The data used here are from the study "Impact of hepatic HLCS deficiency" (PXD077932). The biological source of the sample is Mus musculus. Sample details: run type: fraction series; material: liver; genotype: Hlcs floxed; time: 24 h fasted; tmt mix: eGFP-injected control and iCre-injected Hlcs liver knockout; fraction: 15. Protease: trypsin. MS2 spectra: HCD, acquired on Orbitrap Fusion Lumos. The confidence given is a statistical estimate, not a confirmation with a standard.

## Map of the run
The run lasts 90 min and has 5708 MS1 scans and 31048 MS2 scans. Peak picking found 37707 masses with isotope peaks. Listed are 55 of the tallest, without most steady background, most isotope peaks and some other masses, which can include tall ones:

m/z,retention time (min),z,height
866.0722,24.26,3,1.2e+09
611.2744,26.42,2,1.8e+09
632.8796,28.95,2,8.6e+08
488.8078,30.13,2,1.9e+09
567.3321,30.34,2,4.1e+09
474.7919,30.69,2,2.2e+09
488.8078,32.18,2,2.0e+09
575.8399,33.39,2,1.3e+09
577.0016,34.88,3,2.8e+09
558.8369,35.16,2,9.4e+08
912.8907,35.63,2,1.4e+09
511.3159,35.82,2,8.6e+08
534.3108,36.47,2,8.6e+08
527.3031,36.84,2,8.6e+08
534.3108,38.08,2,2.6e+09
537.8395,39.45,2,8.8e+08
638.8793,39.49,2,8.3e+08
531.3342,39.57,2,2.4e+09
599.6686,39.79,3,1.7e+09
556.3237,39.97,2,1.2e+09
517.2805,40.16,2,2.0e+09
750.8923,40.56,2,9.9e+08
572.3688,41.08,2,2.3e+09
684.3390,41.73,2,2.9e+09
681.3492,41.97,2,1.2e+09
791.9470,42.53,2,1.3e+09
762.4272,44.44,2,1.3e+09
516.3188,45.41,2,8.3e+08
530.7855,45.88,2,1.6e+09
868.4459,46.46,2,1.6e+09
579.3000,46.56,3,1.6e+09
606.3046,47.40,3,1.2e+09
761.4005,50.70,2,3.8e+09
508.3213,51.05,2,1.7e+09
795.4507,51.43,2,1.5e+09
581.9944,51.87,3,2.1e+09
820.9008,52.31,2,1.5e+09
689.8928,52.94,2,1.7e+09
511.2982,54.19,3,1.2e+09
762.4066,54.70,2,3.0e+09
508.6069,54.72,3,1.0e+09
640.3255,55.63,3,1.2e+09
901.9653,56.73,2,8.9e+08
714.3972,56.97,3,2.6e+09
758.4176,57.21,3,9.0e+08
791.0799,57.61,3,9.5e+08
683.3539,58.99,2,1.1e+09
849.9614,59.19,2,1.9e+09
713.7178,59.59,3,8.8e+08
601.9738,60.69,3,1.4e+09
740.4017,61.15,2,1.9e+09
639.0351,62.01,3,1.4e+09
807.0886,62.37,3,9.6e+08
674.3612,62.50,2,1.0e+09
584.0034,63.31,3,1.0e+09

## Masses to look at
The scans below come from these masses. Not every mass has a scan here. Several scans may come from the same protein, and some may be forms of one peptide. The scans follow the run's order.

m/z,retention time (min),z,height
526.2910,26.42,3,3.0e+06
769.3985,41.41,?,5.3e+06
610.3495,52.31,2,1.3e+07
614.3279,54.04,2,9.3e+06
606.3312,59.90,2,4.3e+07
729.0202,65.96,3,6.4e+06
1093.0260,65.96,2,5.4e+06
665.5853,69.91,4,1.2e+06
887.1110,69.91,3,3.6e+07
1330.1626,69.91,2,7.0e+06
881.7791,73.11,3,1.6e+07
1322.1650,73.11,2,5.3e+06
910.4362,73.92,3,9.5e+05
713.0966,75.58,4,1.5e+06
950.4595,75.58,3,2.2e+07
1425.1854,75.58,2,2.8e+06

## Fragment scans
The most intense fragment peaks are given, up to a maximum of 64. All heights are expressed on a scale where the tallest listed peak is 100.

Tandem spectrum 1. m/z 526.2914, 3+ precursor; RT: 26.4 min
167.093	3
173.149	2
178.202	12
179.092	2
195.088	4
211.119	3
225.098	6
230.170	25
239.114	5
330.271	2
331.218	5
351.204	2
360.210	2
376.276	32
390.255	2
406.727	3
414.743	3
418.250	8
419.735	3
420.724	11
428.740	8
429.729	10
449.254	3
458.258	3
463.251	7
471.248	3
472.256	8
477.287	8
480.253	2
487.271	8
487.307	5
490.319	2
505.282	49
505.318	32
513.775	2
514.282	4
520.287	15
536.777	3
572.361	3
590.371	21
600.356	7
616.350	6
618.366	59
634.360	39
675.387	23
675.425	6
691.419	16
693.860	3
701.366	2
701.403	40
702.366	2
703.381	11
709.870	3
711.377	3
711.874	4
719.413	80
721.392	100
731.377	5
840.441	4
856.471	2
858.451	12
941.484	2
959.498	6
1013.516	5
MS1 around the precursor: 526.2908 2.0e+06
Peptide: [TMT6plex]-TSSLTHSEEK[TMT6plex] - high, 99%
From: Ran-binding protein 3 (Ranbp3, Q9CT10)
Labelled peaks:
211.119 internal-TH-CO
225.098 internal-HS
230.170 intact tag
239.114 internal-TH
331.218 b1
376.276 y1
390.255 a2
418.250 b2
419.735 b6-H2O++
420.724 y5-H2O++
428.740 b6++
429.729 y5++
463.251 b7-H2O++
471.248 y6-H2O++
472.256 b7++
477.287 a3
480.253 y6++
487.271 b3-H2O
487.307 y2-H2O
505.282 b3
505.318 y2
520.287 precursor-H2O+++
536.777 b8++
590.371 a4
600.356 b4-H2O
616.350 y3-H2O
618.366 b4
634.360 y3
691.419 a5
701.403 b5-H2O
703.381 y4-H2O
719.413 b5
721.392 y4
840.441 y5-H2O
856.471 b6
858.451 y5
941.484 y6-H2O
959.498 y6

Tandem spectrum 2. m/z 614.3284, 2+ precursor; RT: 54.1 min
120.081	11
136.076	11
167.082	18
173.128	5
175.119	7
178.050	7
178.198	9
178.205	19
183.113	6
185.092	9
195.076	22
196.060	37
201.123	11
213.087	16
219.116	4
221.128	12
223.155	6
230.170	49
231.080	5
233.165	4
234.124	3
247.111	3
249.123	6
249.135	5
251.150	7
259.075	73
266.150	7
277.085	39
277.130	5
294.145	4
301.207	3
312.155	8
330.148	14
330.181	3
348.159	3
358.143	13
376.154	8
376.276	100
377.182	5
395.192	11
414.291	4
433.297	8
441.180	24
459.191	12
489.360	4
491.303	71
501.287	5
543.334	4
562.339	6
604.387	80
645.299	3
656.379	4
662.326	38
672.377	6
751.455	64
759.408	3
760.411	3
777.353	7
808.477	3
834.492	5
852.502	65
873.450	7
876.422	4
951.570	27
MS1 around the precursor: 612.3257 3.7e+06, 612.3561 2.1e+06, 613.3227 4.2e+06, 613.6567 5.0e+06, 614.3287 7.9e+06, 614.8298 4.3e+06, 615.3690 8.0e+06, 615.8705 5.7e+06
Peptide: EM[Oxidation]VTFLDK[TMT6plex] - high, 99%
From: Bifunctional epoxide hydrolase 2 (Ephx2, P34914)
Labelled peaks:
120.081 immonium F
173.128 internal-VT-CO
183.113 internal-VT-H2O
201.123 internal-VT
213.087 b2-CH4SO
219.116 internal-M[Oxidation]V-CO
221.128 internal-TF-CO
230.170 intact tag
247.111 internal-M[Oxidation]V
249.123 internal-TF
259.075 b2-H2O
277.085 b2
312.155 b3-CH4SO
348.159 a3
358.143 b3-H2O
376.154 b3
376.276 y1
459.191 b4-H2O
491.303 y2
604.387 y3
751.455 y4
834.492 y5-H2O
852.502 y5
951.570 y6

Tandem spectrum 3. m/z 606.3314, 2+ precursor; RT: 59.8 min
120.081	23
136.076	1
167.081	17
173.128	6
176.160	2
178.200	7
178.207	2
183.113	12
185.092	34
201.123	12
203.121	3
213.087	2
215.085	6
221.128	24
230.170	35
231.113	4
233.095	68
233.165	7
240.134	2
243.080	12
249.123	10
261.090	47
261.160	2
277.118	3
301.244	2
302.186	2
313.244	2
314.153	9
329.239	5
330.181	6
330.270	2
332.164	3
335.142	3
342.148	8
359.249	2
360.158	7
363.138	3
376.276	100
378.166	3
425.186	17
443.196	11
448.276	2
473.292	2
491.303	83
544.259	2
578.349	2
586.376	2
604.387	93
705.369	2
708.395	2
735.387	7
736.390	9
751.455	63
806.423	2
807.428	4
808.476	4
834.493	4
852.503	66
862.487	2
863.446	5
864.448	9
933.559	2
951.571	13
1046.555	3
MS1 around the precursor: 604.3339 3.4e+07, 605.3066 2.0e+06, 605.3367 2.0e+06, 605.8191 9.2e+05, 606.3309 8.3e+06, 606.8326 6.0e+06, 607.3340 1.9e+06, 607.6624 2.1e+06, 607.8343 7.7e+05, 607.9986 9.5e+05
Relative to scan 2, the neutral mass is about 15.99 Da lighter. The peaks in common include scan 2's y1, y2, y3, y4, y5 and y6. Shifted by that mass: scan 2's b2 to 261.090, b3 to 360.158.
Peptide: EMVTFLDK[TMT6plex] - high, 99%
From: Bifunctional epoxide hydrolase 2 (Ephx2, P34914)
Labelled peaks:
120.081 immonium F
173.128 internal-VT-CO
183.113 internal-VT-H2O
201.123 internal-VT
221.128 internal-TF-CO
230.170 intact tag
231.113 internal-TF-H2O
233.095 a2
233.165 internal-FL-CO
243.080 b2-H2O
249.123 internal-TF
261.090 b2
261.160 internal-FL
332.164 a3
342.148 b3-H2O
359.249 y1-NH3
360.158 b3
376.276 y1
443.196 b4-H2O
473.292 y2-H2O
491.303 y2
586.376 y3-H2O
604.387 y3
751.455 y4
834.493 y5-H2O
852.503 y5
933.559 y6-H2O
951.571 y6

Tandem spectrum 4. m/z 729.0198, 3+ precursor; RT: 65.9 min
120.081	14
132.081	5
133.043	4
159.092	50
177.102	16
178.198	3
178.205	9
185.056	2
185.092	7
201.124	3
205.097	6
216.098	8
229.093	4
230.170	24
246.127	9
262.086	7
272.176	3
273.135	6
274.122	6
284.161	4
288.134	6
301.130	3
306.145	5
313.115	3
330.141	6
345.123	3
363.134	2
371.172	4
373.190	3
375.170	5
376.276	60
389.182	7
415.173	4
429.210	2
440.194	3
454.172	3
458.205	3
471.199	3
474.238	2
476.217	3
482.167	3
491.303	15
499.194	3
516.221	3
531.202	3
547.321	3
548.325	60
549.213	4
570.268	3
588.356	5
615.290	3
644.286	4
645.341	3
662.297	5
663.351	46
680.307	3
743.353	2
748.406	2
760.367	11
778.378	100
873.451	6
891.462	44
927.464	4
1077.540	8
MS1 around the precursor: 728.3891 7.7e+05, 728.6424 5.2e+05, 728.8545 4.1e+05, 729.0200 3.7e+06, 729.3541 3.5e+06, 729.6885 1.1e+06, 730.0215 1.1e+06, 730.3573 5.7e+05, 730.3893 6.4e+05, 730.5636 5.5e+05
Peptide: GFTTC[Carbamidomethyl]IVTNNWLDDGDK[TMT6plex] - high, 99%
From: Bifunctional epoxide hydrolase 2 (Ephx2, P34914)
Labelled peaks:
120.081 immonium F
133.043 immonium C(cam)
159.092 immonium W
177.102 a2
201.124 internal-VT
205.097 b2
216.098 internal-TN
229.093 internal-NN
230.170 intact tag
246.127 internal-C[Carbamidomethyl]I-CO
262.086 internal-TC[Carbamidomethyl]
273.135 internal-NW-CO
274.122 internal-C[Carbamidomethyl]I
288.134 b3-H2O
301.130 internal-NW
306.145 b3
330.141 internal-TNN
345.123 internal-TTC[Carbamidomethyl]-H2O
363.134 internal-TTC[Carbamidomethyl]
373.190 internal-C[Carbamidomethyl]IV
375.170 internal-TC[Carbamidomethyl]I
376.276 y1
389.182 b4-H2O
415.173 internal-NNW
429.210 internal-VTNN
474.238 internal-TC[Carbamidomethyl]IV
476.217 internal-TTC[Carbamidomethyl]I
491.303 y2
516.221 internal-TNNW
548.325 y3
549.213 b5-H2O
645.341 y4-H2O
662.297 b6-H2O
663.351 y4
680.307 b6
760.367 y5-H2O
778.378 y5
873.451 y6-H2O
891.462 y6
1077.540 y7

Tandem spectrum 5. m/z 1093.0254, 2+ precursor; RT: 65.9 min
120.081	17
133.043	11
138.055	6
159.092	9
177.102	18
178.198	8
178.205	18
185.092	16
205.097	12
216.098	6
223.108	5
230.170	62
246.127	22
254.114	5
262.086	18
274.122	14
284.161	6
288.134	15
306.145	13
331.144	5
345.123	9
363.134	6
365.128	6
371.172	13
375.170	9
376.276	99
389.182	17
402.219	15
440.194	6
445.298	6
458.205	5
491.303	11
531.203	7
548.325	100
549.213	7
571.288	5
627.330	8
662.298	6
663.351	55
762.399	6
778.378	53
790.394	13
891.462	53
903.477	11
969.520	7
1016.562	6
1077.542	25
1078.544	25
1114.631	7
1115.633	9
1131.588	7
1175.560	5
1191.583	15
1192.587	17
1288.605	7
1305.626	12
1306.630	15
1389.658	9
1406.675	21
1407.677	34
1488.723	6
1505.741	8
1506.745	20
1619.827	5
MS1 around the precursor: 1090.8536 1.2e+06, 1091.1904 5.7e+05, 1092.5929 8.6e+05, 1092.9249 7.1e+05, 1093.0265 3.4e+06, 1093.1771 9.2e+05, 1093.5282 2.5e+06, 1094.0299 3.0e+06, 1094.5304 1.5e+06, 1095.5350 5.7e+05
Same neutral mass as scan 4, at another charge and at about the same time. Recurring here: that scan's b3, y1, y2, y3, y4, y5, y6 and y7.
Peptide: GFTTC[Carbamidomethyl]IVTNNWLDDGDK[TMT6plex] - high, 99%
From: Bifunctional epoxide hydrolase 2 (Ephx2, P34914)
Labelled peaks:
120.081 immonium F
133.043 immonium C(cam)
159.092 immonium W
177.102 a2
205.097 b2
216.098 internal-TN
230.170 intact tag
246.127 internal-C[Carbamidomethyl]I-CO
262.086 internal-TC[Carbamidomethyl]
274.122 internal-C[Carbamidomethyl]I
288.134 b3-H2O
306.145 b3
345.123 internal-TTC[Carbamidomethyl]-H2O
363.134 internal-TTC[Carbamidomethyl]
375.170 internal-TC[Carbamidomethyl]I
376.276 y1
389.182 b4-H2O
491.303 y2
548.325 y3
549.213 b5-H2O
662.298 b6-H2O
663.351 y4
778.378 y5
891.462 y6
1077.542 y7
1078.544 y7 13C
1191.583 y8
1192.587 y8 13C
1288.605 y9-NH3
1305.626 y9
1306.630 y9 13C
1389.658 b12-H2O
1406.675 y10
1407.677 b12
1488.723 y11-NH3
1505.741 y11

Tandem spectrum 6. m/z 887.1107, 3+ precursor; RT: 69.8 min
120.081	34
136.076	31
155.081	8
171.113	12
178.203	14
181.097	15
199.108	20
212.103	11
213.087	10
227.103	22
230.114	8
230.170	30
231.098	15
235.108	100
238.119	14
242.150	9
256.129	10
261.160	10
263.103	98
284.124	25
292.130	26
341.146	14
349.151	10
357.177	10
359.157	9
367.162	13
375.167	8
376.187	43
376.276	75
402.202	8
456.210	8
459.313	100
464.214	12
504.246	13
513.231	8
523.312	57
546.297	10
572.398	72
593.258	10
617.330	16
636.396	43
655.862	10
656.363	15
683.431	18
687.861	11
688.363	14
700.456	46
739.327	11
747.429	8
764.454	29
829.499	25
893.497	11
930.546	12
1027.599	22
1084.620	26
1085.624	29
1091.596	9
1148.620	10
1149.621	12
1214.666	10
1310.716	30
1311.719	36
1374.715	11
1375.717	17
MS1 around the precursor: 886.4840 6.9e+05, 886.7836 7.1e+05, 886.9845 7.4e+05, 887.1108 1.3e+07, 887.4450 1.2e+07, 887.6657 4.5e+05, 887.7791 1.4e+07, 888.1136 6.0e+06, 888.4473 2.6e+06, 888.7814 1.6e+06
Peptide: DFLLGAYQTEFPEGPTEQLM[Oxidation]K[TMT6plex] - high, 99%
From: Bifunctional epoxide hydrolase 2 (Ephx2, P34914)
Labelled peaks:
120.081 immonium F
136.076 immonium Y
155.081 internal-GP
171.113 internal-LG
181.097 internal-PT-H2O
199.108 internal-PT
212.103 internal-QT-H2O
213.087 internal-TE-H2O
227.103 internal-PE
230.114 internal-QT
230.170 intact tag
231.098 internal-TE
235.108 a2
238.119 internal-GPT-H2O
242.150 internal-QL
256.129 internal-GPT
261.160 internal-FL
263.103 b2
284.124 internal-PEG
292.130 internal-YQ
341.146 internal-QTE-H2O
359.157 internal-QTE
376.187 b3
376.276 y1
456.210 internal-PTEQ
459.313 y2-CH4SO
464.214 internal-AYQT
523.312 y2
546.297 b5
572.398 y3-CH4SO
617.330 b6
636.396 y3
655.862 y10-CH4SO++
656.363 y10-CH4SO++ 13C
687.861 y10++
688.363 y10++ 13C
700.456 y4-CH4SO
747.429 y4-NH3
764.454 y4
829.499 y5-CH4SO
893.497 y5
930.546 y6-CH4SO
1027.599 y7-CH4SO
1084.620 y8-CH4SO
1085.624 y8-CH4SO 13C
1091.596 y7
1148.620 y8
1149.621 y8 13C
1310.716 y10-CH4SO
1311.719 y10-CH4SO 13C
1374.715 y10
1375.717 y10 13C

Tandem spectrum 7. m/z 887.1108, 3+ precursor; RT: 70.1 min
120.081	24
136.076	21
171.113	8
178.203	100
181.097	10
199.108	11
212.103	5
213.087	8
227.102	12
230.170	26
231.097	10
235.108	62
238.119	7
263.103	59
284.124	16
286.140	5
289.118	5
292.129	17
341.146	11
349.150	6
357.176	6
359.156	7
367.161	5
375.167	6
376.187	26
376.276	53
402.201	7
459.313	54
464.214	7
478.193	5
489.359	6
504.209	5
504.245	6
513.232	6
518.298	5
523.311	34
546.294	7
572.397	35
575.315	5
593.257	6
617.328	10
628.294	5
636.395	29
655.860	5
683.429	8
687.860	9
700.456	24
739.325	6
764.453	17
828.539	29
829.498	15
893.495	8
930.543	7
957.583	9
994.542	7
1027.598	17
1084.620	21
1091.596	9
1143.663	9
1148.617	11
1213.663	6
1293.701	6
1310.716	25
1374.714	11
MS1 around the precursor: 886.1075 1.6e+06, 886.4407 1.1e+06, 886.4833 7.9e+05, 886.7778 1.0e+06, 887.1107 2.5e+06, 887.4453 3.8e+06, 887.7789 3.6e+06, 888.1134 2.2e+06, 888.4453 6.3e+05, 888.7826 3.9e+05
The same precursor as scan 6 and at about the same time. The peaks in common include that scan's y2, y3, y4, y5, y7, y8, y10 and y10++.
Peptide: DFLLGAYQTEFPEGPTEQLM[Oxidation]K[TMT6plex] - high, 99%
From: Bifunctional epoxide hydrolase 2 (Ephx2, P34914)
Labelled peaks:
120.081 immonium F
136.076 immonium Y
230.170 intact tag
235.108 a2
263.103 b2
284.124 internal-PEG
292.129 internal-GAY
341.146 internal-QTE-H2O
359.156 internal-QTE
376.187 b3
376.276 y1
459.313 y2-CH4SO
464.214 internal-AYQT
518.298 a5
523.311 y2
546.294 b5
572.397 y3-CH4SO
617.328 b6
636.395 y3
655.860 y10-CH4SO++
687.860 y10++
700.456 y4-CH4SO
764.453 y4
829.498 y5-CH4SO
893.495 y5
930.543 y6-CH4SO
994.542 y6
1027.598 y7-CH4SO
1084.620 y8-CH4SO
1091.596 y7
1148.617 y8
1213.663 y9-CH4SO
1310.716 y10-CH4SO
1374.714 y10

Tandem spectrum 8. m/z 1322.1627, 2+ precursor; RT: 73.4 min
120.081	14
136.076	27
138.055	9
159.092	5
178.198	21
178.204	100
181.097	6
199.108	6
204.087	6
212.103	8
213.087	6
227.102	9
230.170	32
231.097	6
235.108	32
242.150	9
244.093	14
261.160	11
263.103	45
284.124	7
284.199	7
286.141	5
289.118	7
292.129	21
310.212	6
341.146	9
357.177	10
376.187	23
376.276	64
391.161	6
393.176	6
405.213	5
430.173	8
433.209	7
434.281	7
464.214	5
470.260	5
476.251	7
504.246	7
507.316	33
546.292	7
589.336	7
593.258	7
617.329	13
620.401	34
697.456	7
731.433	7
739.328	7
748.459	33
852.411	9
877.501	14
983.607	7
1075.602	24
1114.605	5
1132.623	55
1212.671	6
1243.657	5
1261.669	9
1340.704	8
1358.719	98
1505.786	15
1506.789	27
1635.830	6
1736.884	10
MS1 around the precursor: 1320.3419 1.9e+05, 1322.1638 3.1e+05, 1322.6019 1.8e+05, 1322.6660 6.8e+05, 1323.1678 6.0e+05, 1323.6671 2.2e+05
Compared with scan 6, the neutral mass is about 16.00 Da lighter. The peaks in common include that scan's b2, b3, b5, b6 and y1. Shifted by that mass: that scan's y2 to 507.316, y3 to 620.401, y4 to 748.459, y5 to 877.501, y7 to 1075.602.
Peptide: DFLLGAYQTEFPEGPTEQLMK[TMT6plex] - high, 99%
From: Bifunctional epoxide hydrolase 2 (Ephx2, P34914)
Labelled peaks:
120.081 immonium F
136.076 immonium Y
181.097 internal-PT-H2O
199.108 internal-PT
213.087 internal-TE-H2O
227.102 internal-PE
230.170 intact tag
231.097 internal-TE
235.108 a2
242.150 internal-QL
261.160 internal-FL
263.103 b2
284.124 internal-PEG
284.199 internal-LLG
292.129 internal-YQ
376.187 b3
376.276 y1
393.176 internal-YQT
405.213 internal-LGAY
464.214 internal-AYQT
507.316 y2
546.292 b5
589.336 a6
617.329 b6
620.401 y3
731.433 y4-NH3
748.459 y4
877.501 y5
1075.602 y7
1114.605 y8-H2O
1132.623 y8
1243.657 y9-H2O
1261.669 y9
1340.704 y10-H2O
1358.719 y10
1505.786 y11
1506.789 y11 13C

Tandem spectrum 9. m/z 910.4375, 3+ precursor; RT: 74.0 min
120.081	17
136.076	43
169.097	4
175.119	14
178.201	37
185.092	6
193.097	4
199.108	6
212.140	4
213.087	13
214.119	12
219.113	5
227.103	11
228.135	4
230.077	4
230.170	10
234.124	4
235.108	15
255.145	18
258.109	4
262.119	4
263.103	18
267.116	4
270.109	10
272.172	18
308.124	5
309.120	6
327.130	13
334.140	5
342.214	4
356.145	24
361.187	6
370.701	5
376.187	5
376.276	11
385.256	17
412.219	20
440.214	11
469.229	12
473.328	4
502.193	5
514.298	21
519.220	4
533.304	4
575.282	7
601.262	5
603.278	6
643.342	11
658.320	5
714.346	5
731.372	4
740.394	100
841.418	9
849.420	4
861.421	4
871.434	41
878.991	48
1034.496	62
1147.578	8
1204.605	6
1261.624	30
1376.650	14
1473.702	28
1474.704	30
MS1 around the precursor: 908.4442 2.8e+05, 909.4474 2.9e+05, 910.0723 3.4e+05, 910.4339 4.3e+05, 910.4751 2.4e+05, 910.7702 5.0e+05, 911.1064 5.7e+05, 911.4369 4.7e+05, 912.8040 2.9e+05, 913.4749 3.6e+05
Peptide: VNFEGALFSGYAPDGGLYMPEELPR - high, 99%
From: Threonine synthase-like 2 (Thnsl2, Q80W22)
Labelled peaks:
120.081 immonium F
136.076 immonium Y
169.097 internal-AP
175.119 y1
185.092 internal-PD-CO
199.108 internal-PE-CO
213.087 internal-PD
214.119 b2
227.103 internal-PE
228.135 internal-GGL
230.077 internal-DGG
234.124 internal-NF-CO
235.108 internal-FS
255.145 y2-NH3
258.109 internal-EGA
262.119 internal-NF
270.109 internal-PDG
272.172 y2
308.124 internal-SGY
327.130 internal-PDGG
334.140 internal-FEG
356.145 internal-PEE
361.187 b3
370.701 y6++
385.256 y3
440.214 internal-PDGGL
469.229 internal-PEEL
514.298 y4
601.262 b6-NH3
603.278 internal-PDGGLY
643.342 y5
714.346 b7-NH3
731.372 b7
740.394 y6
861.421 b8-NH3
871.434 y7
1034.496 y8
1147.578 y9
1204.605 y10
1261.624 y11
1376.650 y12
1473.702 y13
1474.704 y13 13C

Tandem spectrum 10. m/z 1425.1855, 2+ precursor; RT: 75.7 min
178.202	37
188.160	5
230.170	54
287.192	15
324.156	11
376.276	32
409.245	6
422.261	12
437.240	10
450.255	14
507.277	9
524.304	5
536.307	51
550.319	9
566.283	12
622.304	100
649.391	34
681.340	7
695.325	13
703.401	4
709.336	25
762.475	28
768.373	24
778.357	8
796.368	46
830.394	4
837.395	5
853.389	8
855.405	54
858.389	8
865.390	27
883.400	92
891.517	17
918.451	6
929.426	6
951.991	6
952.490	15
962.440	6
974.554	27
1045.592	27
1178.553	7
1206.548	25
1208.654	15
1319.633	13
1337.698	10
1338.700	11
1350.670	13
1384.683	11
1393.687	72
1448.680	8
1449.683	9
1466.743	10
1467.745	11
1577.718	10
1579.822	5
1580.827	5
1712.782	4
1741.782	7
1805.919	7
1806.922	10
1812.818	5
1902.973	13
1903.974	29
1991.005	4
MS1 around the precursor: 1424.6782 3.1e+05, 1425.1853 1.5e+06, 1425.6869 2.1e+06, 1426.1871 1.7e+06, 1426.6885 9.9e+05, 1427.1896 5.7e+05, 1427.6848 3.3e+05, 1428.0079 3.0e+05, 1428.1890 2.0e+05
Peptide: [TMT6plex]-GYGDSSSPPEIEEYAM[Oxidation]ELLC[Carbamidomethyl]K[TMT6plex] - high, 99%
From: Bifunctional epoxide hydrolase 2 (Ephx2, P34914)
Labelled peaks:
230.170 intact tag
287.192 b1
324.156 internal-PPE
376.276 y1
422.261 a2
437.240 internal-PPEI
450.255 b2
507.277 b3
536.307 y2
566.283 internal-PPEIE
622.304 b4
649.391 y3
681.340 a5
695.325 internal-PPEIEE
709.336 b5
762.475 y4
768.373 a6
778.357 b6-H2O
796.368 b6
855.405 a7
865.390 b7-H2O
883.400 b7
891.517 y5
962.440 b8-H2O
974.554 y6-CH4SO
1045.592 y7-CH4SO
1178.553 a10
1206.548 b10
1208.654 y8-CH4SO
1319.633 b11
1337.698 y9-CH4SO
1338.700 y9-CH4SO 13C
1448.680 b12
1449.683 b12 13C
1466.743 y10-CH4SO
1467.745 y10-CH4SO 13C
1577.718 b13
1579.822 y11-CH4SO
1580.827 y11-CH4SO 13C
1805.919 y13-CH4SO
1806.922 y13-CH4SO 13C
1902.973 y14-CH4SO

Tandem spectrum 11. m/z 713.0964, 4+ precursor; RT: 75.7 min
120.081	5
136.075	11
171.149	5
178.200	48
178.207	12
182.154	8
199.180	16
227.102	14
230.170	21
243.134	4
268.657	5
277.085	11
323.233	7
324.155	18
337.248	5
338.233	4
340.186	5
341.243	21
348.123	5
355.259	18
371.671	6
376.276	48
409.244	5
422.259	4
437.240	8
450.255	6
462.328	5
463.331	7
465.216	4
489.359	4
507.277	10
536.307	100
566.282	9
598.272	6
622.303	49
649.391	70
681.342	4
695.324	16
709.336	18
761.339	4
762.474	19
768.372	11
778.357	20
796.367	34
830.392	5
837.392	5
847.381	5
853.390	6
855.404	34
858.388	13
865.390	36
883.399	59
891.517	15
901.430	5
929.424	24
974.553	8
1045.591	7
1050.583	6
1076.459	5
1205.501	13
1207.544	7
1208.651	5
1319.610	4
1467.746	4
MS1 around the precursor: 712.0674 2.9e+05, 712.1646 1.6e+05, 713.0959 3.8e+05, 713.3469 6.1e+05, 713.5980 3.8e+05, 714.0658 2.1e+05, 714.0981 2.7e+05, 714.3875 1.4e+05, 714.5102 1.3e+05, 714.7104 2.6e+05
Same neutral mass as scan 10, at another charge and at about the same time. Shared peaks include that scan's b5, b6, b7, y1, y2, y3, y4 and y5.
Peptide: [TMT6plex]-GYGDSSSPPEIEEYAM[Oxidation]ELLC[Carbamidomethyl]K[TMT6plex] - high, 99%
From: Bifunctional epoxide hydrolase 2 (Ephx2, P34914)
Labelled peaks:
136.075 immonium Y
227.102 internal-PE
230.170 intact tag
243.134 internal-EI
268.657 y2++
277.085 internal-M[Oxidation]E
324.155 internal-PPE
340.186 internal-PEI
348.123 internal-AM[Oxidation]E
376.276 y1
422.259 a2
437.240 internal-PPEI
450.255 b2
507.277 b3
536.307 y2
566.282 internal-PPEIE
598.272 internal-PEIEE
622.303 b4
649.391 y3
681.342 a5
695.324 internal-PPEIEE
709.336 b5
761.339 internal-PEIEEY
762.474 y4
768.372 a6
778.357 b6-H2O
796.367 b6
855.404 a7
865.390 b7-H2O
883.399 b7
891.517 y5
974.553 y6-CH4SO
1045.591 y7-CH4SO
1208.651 y8-CH4SO

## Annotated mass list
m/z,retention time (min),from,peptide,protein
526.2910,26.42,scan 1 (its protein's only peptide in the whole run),[TMT6plex]-TSSLTHSEEK[TMT6plex],Ranbp3 (rests on one peptide)
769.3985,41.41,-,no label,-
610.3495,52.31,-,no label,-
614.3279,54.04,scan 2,EM[Oxidation]VTFLDK[TMT6plex],Ephx2
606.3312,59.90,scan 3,EMVTFLDK[TMT6plex],Ephx2
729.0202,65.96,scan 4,GFTTC[Carbamidomethyl]IVTNNWLDDGDK[TMT6plex],Ephx2
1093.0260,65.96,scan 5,GFTTC[Carbamidomethyl]IVTNNWLDDGDK[TMT6plex],Ephx2
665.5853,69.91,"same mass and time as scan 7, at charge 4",DFLLGAYQTEFPEGPTEQLM[Oxidation]K[TMT6plex],Ephx2
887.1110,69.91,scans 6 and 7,DFLLGAYQTEFPEGPTEQLM[Oxidation]K[TMT6plex],Ephx2
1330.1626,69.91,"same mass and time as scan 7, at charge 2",DFLLGAYQTEFPEGPTEQLM[Oxidation]K[TMT6plex],Ephx2
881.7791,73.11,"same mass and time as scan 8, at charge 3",DFLLGAYQTEFPEGPTEQLMK[TMT6plex],Ephx2
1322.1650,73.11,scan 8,DFLLGAYQTEFPEGPTEQLMK[TMT6plex],Ephx2
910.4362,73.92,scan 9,VNFEGALFSGYAPDGGLYMPEELPR,Thnsl2
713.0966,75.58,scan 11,[TMT6plex]-GYGDSSSPPEIEEYAM[Oxidation]ELLC[Carbamidomethyl]K[TMT6plex],Ephx2
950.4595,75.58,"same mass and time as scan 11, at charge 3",[TMT6plex]-GYGDSSSPPEIEEYAM[Oxidation]ELLC[Carbamidomethyl]K[TMT6plex],Ephx2
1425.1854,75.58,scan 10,[TMT6plex]-GYGDSSSPPEIEEYAM[Oxidation]ELLC[Carbamidomethyl]K[TMT6plex],Ephx2

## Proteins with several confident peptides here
- Scans 2, 3, 4, 5, 6, 7, 8, 10 and 11: 4 peptides of Bifunctional epoxide hydrolase 2 (Ephx2, P34914). These scans cover residues 35-55, 116-132 and 293-321 of its 554 residues.